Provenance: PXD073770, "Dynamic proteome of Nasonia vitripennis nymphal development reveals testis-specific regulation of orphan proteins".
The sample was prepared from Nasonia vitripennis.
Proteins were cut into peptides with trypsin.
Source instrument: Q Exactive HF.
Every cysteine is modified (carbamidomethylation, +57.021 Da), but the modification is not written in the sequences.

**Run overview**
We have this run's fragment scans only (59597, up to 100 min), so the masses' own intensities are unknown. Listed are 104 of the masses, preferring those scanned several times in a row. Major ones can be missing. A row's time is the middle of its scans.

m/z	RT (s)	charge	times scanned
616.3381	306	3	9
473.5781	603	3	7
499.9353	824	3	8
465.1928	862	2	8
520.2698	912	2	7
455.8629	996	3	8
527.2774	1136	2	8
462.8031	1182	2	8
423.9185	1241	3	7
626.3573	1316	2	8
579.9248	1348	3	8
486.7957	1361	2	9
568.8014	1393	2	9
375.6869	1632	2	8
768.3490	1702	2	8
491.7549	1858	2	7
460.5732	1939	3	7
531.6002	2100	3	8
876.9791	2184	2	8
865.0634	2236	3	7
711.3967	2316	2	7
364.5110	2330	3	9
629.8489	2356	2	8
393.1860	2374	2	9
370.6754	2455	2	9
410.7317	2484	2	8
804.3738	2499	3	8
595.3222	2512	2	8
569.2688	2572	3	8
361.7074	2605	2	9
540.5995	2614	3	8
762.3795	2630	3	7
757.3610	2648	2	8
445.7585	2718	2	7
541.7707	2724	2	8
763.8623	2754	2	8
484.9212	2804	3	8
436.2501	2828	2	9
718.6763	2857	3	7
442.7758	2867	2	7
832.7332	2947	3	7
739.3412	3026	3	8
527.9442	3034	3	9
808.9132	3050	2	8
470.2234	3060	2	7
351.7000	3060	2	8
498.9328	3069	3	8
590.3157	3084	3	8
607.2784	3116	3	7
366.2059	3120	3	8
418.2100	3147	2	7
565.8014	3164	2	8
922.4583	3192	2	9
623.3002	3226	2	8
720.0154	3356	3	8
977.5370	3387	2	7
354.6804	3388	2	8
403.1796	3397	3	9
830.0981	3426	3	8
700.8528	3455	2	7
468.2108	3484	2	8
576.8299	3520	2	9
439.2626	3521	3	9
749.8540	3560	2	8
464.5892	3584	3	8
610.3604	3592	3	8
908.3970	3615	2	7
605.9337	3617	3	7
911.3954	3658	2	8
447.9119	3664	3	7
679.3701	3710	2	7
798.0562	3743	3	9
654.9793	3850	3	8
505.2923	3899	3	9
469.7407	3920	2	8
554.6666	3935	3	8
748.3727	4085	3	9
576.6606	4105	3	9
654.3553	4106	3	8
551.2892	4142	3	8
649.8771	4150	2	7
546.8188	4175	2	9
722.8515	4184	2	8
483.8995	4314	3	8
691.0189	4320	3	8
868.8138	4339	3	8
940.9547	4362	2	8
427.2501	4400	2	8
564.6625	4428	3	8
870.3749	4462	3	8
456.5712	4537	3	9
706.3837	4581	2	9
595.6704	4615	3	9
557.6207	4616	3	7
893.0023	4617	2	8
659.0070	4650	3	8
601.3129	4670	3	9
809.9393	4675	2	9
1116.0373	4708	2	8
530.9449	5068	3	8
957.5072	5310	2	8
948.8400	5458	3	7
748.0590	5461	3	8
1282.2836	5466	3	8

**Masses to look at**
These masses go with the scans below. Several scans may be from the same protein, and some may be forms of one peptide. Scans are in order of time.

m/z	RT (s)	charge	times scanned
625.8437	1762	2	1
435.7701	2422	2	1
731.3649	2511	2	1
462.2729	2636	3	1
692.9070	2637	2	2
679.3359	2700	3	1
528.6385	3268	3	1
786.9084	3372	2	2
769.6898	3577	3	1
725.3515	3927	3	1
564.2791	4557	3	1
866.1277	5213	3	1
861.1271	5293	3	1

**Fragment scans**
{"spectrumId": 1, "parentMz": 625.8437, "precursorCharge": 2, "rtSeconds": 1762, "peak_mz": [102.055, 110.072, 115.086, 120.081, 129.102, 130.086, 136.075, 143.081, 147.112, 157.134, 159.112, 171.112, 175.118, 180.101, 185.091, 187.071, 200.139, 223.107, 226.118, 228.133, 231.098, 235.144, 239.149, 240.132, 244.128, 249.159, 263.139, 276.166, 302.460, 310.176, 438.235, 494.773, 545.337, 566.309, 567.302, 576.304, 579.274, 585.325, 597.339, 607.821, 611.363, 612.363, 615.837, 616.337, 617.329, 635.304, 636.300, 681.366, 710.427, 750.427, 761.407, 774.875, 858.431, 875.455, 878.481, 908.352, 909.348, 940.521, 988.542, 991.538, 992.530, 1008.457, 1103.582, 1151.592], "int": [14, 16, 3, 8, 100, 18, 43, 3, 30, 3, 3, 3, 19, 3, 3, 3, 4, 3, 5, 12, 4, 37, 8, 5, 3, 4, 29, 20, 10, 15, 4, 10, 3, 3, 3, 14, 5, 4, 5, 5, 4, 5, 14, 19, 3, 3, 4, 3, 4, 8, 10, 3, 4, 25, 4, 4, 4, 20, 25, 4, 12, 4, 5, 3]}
First choice: VYLNSELREK, secure, 99%
Peaks accounted for: imm(E) (102.055) | y1-H2O (129.102) | y1-NH3 (130.086) | imm(Y) (136.075) | y1 (147.112) | a2 (235.144) | b2 (263.139) | y7++ (438.235) | y8++ (494.773) | y4 (545.337) | y9-H2O++ (567.302) | y9++ (576.304) | p-NH3++ (617.329) | y6 (761.407) | y7-NH3 (858.431) | y7 (875.455) | y8 (988.542) | y9 (1151.592)

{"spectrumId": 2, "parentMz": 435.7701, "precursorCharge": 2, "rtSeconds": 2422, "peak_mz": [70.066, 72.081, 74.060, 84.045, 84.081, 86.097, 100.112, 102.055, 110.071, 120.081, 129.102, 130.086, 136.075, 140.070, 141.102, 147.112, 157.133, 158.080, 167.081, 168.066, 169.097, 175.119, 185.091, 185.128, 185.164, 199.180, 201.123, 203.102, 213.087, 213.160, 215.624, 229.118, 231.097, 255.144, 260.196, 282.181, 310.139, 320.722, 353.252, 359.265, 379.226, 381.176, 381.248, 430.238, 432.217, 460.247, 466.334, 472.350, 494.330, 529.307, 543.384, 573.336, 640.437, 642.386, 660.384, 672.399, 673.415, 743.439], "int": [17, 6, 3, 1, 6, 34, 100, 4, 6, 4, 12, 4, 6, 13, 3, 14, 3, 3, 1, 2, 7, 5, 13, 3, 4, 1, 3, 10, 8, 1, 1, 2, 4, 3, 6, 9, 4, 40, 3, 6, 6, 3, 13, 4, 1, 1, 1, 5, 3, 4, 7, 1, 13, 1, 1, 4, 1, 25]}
First choice: ETPAIVIK, secure, 99%
Peaks accounted for: imm(P) (70.066) | imm(V) (72.081) | imm(T) (74.060) | imm(E-H2O) (84.045) | imm(K-NH3) (84.081) | imm(L/I) (86.097) | a1 (102.055) | y1-H2O (129.102) | y1-NH3 (130.086) | y1 (147.112) | a2 (203.102) | b2-H2O (213.087) | b2 (231.097) | y2 (260.196) | internal PAI (282.181) | b3-H2O (310.139) | y6++ (320.722) | y3 (359.265) | b4-H2O (381.176) | internal PAIV (381.248) | y4 (472.350) | internal PAIVI (494.330) | y5 (543.384) | y6 (640.437)

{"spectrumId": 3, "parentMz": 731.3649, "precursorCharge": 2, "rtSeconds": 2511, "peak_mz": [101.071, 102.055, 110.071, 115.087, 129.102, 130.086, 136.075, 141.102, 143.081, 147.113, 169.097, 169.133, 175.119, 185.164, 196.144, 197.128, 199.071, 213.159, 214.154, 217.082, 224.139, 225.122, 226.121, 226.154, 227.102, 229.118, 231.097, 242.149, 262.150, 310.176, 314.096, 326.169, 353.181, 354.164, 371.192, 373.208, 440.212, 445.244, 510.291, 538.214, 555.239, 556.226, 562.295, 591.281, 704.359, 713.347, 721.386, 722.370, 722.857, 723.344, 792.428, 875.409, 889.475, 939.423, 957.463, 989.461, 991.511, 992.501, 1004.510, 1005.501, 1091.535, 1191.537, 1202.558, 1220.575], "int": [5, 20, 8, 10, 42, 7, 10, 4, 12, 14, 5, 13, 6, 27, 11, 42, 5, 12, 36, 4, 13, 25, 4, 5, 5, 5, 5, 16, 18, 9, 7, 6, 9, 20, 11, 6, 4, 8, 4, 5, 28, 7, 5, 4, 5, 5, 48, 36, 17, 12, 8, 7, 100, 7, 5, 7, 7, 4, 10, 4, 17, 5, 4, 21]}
First choice: QLESDPAPNSLYK, secure, 99%
Peaks accounted for: a1 (101.071) | imm(E) (102.055) | y1-H2O (129.102) | y1-NH3 (130.086) | imm(Y) (136.075) | internal PA-CO (141.102) | y1 (147.113) | internal PA (169.097) | internal ES-H2O (199.071) | a2 (214.154) | internal ES (217.082) | b2-H2O (224.139) | b2-NH3 (225.122) | b2 (242.149) | y2 (310.176) | b3-H2O (353.181) | b3-NH3 (354.164) | b3 (371.192) | b4-H2O (440.212) | y8++ (445.244) | y4 (510.291) | b5-H2O (555.239) | b5-NH3 (556.226) | y6-NH3 (704.359) | y6 (721.386) | p-NH3++ (722.857) | y7 (792.428) | y8 (889.475) | y9 (1004.510) | y10 (1091.535) | y11-H2O (1202.558) | y11 (1220.575)

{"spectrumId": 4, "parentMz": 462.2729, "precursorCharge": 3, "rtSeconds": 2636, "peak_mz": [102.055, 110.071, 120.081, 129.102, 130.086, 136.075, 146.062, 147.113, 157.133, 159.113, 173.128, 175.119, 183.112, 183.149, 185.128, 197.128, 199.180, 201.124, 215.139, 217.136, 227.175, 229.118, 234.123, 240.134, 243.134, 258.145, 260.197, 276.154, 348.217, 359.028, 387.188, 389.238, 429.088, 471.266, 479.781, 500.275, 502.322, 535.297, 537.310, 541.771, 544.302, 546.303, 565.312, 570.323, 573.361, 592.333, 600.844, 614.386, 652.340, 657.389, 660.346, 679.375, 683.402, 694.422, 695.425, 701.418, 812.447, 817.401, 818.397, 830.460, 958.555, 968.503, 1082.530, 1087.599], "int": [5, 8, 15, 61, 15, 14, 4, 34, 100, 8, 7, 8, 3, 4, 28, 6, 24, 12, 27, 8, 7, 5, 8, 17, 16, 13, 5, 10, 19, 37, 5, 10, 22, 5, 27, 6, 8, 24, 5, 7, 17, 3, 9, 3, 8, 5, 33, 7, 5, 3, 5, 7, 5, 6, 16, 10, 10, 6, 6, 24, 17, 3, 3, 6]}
First choice: ALIEKEQALLEK, secure, 99%
Peaks accounted for: imm(E) (102.055) | y1-H2O (129.102) | y1-NH3 (130.086) | y1 (147.113) | a2 (157.133) | b2 (185.128) | internal LI-CO (199.180) | internal IE-CO (215.139) | internal LI (227.175) | internal IE (243.134) | y2-H2O (258.145) | y2 (276.154) | internal EKE (387.188) | y3 (389.238) | y8-NH3++ (471.266) | y8++ (479.781) | y4 (502.322) | y9-H2O++ (535.297) | y9++ (544.302) | y5 (573.361) | y10-NH3++ (592.333) | y10++ (600.844) | y11++ (657.389) | y6-H2O (683.402) | y6 (701.418) | b7 (812.447) | y7 (830.460) | y8 (958.555) | y9 (1087.599)

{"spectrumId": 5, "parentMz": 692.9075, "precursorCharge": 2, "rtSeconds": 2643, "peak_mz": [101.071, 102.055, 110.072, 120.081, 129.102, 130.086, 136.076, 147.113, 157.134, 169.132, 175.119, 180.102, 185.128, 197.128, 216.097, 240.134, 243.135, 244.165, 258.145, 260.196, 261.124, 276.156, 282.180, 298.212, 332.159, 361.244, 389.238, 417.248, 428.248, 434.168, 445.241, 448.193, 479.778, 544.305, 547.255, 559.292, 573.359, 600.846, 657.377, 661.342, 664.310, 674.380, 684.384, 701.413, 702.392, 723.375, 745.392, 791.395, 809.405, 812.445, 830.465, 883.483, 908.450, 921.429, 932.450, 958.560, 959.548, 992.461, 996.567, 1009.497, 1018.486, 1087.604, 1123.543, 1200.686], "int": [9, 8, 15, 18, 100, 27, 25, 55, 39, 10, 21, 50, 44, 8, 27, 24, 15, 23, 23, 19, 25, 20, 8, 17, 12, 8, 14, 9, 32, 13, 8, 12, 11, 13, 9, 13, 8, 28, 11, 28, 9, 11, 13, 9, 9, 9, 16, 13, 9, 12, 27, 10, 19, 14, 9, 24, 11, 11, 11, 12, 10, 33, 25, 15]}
Same neutral mass as scan 4, in a different charge state and at about the same time. Shared peaks include that scan's y6, y7, y8, y8++, y9, y9++, y10++ and y11++.
First choice: ALIEKEQALLEK, secure, 99%
Peaks accounted for: imm(Q) (101.071) | imm(E) (102.055) | y1-H2O (129.102) | y1-NH3 (130.086) | y1 (147.113) | a2 (157.134) | b2 (185.128) | y2-H2O (258.145) | y2 (276.156) | b3 (298.212) | y3 (389.238) | y8++ (479.778) | y9++ (544.305) | y5 (573.359) | y10++ (600.846) | y11++ (657.377) | b6 (684.384) | y6 (701.413) | b7 (812.445) | y7 (830.465) | b8 (883.483) | y8 (958.560) | b9 (996.567) | y9 (1087.604) | y10 (1200.686)

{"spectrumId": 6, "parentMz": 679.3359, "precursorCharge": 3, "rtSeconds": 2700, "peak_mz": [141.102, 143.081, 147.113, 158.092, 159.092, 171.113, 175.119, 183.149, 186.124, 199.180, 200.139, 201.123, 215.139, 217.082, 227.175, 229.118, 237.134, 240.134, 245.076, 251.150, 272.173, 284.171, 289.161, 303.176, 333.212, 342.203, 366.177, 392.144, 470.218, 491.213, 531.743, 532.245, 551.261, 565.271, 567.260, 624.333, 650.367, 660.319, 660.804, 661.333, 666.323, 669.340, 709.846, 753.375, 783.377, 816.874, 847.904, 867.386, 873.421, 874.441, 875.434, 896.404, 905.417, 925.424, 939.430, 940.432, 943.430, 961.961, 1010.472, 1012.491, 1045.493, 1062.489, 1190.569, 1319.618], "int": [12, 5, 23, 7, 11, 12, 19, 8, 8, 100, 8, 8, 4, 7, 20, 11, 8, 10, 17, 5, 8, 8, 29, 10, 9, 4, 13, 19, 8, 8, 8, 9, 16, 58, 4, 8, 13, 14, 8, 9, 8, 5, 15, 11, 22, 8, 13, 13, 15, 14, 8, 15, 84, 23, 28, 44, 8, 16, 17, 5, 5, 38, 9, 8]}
First choice: LIDEFVEKHGDEYQSVK, secure, 99%
Peaks accounted for: y1 (147.113) | a2 (199.180) | internal ID-CO (201.123) | internal DE-CO (217.082) | b2 (227.175) | internal ID (229.118) | internal DE (245.076) | y3 (333.212) | b3 (342.203) | internal DEF (392.144) | internal DEFV (491.213) | y9++ (531.743) | y9++ iso1 (532.245) | y5 (624.333) | y11++ (660.319) | y12++ (709.846) | y6 (753.375) | y13++ (783.377) | y14++ (847.904) | y15-H2O++ (896.404) | y15++ (905.417) | y8 (925.424) | y16++ (961.961) | y9 (1062.489) | y10 (1190.569) | y11 (1319.618)

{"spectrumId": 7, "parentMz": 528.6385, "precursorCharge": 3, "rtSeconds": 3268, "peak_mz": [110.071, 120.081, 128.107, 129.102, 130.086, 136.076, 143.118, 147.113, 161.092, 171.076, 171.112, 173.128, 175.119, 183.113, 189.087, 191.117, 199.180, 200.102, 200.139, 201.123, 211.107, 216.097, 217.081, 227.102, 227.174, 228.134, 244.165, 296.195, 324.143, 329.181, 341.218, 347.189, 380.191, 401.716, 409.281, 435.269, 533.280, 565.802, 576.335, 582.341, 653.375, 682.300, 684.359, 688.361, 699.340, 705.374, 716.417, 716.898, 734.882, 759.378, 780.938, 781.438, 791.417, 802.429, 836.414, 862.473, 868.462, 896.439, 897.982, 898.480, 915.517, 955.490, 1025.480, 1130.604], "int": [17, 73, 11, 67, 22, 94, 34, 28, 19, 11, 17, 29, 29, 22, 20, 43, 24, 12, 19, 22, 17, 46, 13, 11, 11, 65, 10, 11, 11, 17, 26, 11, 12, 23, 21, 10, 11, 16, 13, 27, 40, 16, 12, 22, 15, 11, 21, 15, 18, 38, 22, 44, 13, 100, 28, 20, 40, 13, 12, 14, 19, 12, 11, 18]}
First choice: LNLISQLPEAEKTK, secure, 99%
Peaks accounted for: y1-H2O (129.102) | y1-NH3 (130.086) | y1 (147.113) | a2 (200.139) | b2-NH3 (211.107) | b2 (228.134) | internal ISQ (329.181) | b3 (341.218) | y7++ (401.716) | y10++ (565.802) | y5 (576.335) | y6 (705.374) | y7 (802.429) | y8-NH3 (898.480) | y8 (915.517) | y10 (1130.604)

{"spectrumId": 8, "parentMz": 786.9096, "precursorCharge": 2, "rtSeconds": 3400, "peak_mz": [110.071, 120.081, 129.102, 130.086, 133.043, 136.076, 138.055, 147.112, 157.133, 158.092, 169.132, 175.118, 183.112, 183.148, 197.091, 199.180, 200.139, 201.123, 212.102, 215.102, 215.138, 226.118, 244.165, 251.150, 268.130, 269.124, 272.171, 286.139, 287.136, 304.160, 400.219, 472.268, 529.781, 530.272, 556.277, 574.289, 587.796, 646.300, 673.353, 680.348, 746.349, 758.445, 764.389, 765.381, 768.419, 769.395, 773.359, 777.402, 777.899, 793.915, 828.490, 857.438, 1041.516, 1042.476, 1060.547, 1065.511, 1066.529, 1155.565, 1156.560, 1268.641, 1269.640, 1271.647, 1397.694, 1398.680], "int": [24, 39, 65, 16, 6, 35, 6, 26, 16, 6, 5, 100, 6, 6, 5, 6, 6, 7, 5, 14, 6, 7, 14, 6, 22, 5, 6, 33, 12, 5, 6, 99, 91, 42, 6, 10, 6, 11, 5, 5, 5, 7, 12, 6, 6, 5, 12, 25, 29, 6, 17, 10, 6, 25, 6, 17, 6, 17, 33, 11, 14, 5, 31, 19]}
First choice: unidentified

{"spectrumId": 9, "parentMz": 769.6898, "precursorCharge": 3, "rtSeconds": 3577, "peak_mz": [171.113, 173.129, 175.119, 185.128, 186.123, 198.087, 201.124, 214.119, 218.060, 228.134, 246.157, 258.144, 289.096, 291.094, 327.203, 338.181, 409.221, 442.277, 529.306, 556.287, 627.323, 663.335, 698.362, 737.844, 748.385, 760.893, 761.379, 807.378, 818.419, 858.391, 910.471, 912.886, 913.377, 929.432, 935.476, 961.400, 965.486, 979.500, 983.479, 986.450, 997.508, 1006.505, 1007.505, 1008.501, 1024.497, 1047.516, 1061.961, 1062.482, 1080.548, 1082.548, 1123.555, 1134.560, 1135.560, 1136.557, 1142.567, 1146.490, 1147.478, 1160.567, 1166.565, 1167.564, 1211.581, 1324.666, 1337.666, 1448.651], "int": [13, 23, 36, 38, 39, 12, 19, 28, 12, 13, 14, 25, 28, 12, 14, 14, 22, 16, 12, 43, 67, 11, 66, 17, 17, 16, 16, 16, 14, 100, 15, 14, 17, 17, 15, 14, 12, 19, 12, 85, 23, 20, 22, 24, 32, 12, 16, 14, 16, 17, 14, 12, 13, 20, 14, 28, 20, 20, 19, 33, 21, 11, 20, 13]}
First choice: AIISPHAGYSYCGACAAFAYR with an M+1 precursor, secure, 99%
Peaks accounted for: internal IS-CO (173.129) | y1 (175.119) | b2 (185.128) | internal IS (201.124) | internal CG (218.060) | internal CGA (289.096) | y2 (338.181) | y3 (409.221) | y4 (556.287) | y5 (627.323) | y6 (698.362) | y7 (858.391) | b9 (910.471) | y16++ (912.886) | y8 (929.432) | y17++ (961.400) | b10-H2O (979.500) | y9 (986.450) | b10 (997.508) | b11-H2O (1142.567) | y10 (1146.490) | b11 (1160.567) | b14 (1448.651)

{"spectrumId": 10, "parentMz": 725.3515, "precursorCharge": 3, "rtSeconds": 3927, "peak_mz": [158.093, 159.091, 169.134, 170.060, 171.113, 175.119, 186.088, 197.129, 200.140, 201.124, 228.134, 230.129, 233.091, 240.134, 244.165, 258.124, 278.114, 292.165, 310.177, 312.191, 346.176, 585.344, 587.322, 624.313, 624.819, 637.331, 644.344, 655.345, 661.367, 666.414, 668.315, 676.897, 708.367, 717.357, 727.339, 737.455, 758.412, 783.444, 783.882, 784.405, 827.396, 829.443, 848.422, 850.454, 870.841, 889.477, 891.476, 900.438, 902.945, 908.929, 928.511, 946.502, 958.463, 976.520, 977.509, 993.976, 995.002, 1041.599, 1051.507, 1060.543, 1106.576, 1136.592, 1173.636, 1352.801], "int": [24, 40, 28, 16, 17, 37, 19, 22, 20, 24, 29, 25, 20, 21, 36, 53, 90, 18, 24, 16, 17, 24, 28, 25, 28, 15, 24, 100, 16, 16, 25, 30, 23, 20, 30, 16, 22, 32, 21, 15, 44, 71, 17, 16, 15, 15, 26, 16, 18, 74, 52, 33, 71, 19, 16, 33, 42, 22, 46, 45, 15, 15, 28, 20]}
First choice: WAVYSIYSNSLERNDAER with an M+1 precursor, probable, 90%
Peaks accounted for: y1-NH3 (158.093) | imm(W) (159.091) | y1 (175.119) | a2 (230.129) | b2 (258.124) | y12++ (727.339) | y13++ (783.882) | y14++ (827.396) | y15++ (908.929) | y16++ (958.463) | y17++ (993.976)

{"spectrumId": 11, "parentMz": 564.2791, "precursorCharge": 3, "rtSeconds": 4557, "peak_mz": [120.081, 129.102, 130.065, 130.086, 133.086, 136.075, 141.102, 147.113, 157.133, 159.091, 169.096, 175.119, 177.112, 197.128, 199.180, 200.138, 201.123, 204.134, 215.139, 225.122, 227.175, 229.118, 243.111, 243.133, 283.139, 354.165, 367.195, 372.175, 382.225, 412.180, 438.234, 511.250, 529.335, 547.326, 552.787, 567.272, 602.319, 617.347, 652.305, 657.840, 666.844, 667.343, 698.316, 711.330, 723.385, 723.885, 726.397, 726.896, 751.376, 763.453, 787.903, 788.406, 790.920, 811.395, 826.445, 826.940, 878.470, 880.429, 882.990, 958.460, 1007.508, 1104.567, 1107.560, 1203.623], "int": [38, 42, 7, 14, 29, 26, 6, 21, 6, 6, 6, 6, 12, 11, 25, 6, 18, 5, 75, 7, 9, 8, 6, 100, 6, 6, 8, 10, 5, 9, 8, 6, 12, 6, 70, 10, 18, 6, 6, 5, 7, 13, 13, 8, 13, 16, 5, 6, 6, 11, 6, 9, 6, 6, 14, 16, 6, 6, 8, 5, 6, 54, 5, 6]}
First choice: FNKDFVEIMEAYGK, secure, 99%
Peaks accounted for: imm(F) (120.081) | y1-H2O (129.102) | y1-NH3 (130.086) | imm(Y) (136.075) | y1 (147.113) | y2 (204.134) | y3 (367.195) | y4 (438.234) | y9-H2O++ (511.250) | y5 (567.272) | b5 (652.305) | y6 (698.316) | a6 (723.385) | b6 (751.376) | y7 (811.395) | b7 (880.429)

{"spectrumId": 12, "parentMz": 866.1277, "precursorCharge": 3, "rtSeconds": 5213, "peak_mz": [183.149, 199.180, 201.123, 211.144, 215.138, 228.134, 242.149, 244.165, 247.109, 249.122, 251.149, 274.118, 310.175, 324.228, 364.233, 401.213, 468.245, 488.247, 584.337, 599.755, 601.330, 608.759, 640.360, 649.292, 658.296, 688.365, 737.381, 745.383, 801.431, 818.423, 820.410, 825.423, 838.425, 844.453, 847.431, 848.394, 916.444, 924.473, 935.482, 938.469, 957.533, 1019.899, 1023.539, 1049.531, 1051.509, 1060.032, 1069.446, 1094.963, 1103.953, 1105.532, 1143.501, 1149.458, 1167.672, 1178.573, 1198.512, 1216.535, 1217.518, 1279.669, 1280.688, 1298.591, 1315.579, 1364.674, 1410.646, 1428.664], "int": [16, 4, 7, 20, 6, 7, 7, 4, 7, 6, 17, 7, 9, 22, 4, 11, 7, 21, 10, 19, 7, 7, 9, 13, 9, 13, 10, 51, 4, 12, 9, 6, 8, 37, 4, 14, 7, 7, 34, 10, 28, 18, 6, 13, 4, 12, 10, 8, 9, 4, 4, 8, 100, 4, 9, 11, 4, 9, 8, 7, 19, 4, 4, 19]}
First choice: VM(ox)EDFKDSFTVIPILVGSLSPER with an M+1 precursor, probable, 90%
Peaks accounted for: internal IP-CO (183.149) | internal TV (201.123) | internal IP (211.144) | b2 (247.109) | internal FT (249.122) | internal IPI (324.228) | y3 (401.213) | y4 (488.247) | y11++ (584.337) | b10-H2O++ (599.755) | y5 (601.330) | b10++ (608.759) | b11-H2O++ (649.292) | b11++ (658.296) | y6 (688.365) | y7 (745.383) | y8 (844.453) | y9 (957.533) | y11 (1167.672) | b10-H2O (1198.512) | b10 (1216.535) | b11 (1315.579) | b12-CH4SO (1364.674) | b12-H2O (1410.646) | b12 (1428.664)

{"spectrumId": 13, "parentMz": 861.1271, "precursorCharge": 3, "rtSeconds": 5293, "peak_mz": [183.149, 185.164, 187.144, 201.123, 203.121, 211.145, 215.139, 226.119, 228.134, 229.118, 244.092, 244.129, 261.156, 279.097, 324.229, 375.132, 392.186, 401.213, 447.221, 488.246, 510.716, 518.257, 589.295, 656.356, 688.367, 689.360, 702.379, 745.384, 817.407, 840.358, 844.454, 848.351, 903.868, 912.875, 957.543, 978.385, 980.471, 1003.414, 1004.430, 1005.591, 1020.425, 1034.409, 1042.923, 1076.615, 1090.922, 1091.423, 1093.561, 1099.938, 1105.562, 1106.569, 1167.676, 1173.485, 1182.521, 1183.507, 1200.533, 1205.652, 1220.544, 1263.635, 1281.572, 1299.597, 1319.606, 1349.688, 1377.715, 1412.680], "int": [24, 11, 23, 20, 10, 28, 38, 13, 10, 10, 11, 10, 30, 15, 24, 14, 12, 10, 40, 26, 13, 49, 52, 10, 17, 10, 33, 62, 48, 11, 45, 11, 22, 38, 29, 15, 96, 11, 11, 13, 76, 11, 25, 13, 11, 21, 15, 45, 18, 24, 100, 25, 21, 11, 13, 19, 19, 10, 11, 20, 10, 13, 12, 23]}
First choice: VMEDFKDSFTVIPILVGSLSPER with an M+2 precursor, probable, 90%
Peaks accounted for: a2 (203.121) | internal VGS-H2O (226.119) | internal VGS (244.129) | internal IPI (324.229) | y3 (401.213) | y4 (488.246) | y6 (688.367) | y7 (745.384) | y8 (844.454) | b7-NH3 (848.351) | y9 (957.543) | y11 (1167.676) | b10-H2O (1182.521) | b10-NH3 (1183.507) | b10 (1200.533) | b11-H2O (1281.572) | b11 (1299.597) | b12 (1412.680)

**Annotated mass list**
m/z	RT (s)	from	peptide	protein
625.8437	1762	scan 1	VYLNSELREK	procollagen-lysine 5-dioxygenase (A0A7M7INL5)
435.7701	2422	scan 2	ETPAIVIK	Eukaryotic translation initiation factor 4 gamma 2 (A0A7M7LQN9)
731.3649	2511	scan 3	QLESDPAPNSLYK	Eukaryotic translation initiation factor 4 gamma 2 (A0A7M7LQN9)
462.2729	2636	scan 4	ALIEKEQALLEK	Eukaryotic translation initiation factor 4 gamma 2 (A0A7M7LQN9)
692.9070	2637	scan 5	ALIEKEQALLEK	Eukaryotic translation initiation factor 4 gamma 2 (A0A7M7LQN9)
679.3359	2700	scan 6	LIDEFVEKHGDEYQSVK	procollagen-lysine 5-dioxygenase (A0A7M7INL5)
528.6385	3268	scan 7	LNLISQLPEAEKTK	Eukaryotic translation initiation factor 4 gamma 2 (A0A7M7LQN9)
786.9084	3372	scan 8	unlabelled	-
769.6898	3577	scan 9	AIISPHAGYSYCGACAAFAYR with an M+1 precursor	Protein MEMO1 (A0A7M7H8Y8)
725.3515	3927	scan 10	WAVYSIYSNSLERNDAER with an M+1 precursor	Eukaryotic translation initiation factor 4 gamma 2 (A0A7M7LQN9)
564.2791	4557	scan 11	FNKDFVEIMEAYGK	procollagen-lysine 5-dioxygenase (A0A7M7INL5)
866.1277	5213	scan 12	VM(ox)EDFKDSFTVIPILVGSLSPER with an M+1 precursor	Protein MEMO1 (A0A7M7H8Y8)
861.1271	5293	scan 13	VMEDFKDSFTVIPILVGSLSPER with an M+2 precursor	Protein MEMO1 (A0A7M7H8Y8)

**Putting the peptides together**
- Scans 1, 6 and 11: 3 peptides of procollagen-lysine 5-dioxygenase (A0A7M7INL5). These scans cover residues 250-259, 396-412 and 628-641 of its 791 residues.
- Scans 2, 3, 4, 5, 7 and 10: 5 peptides of Eukaryotic translation initiation factor 4 gamma 2 (A0A7M7LQN9). These scans cover residues 529-536, 595-612, 714-727, 755-767 and 814-825 of its 926 residues.
- Scans 9, 12 and 13: 2 peptides of Protein MEMO1 (100120583, A0A7M7H8Y8). These scans cover residues 41-61 and 140-162 of its 296 residues.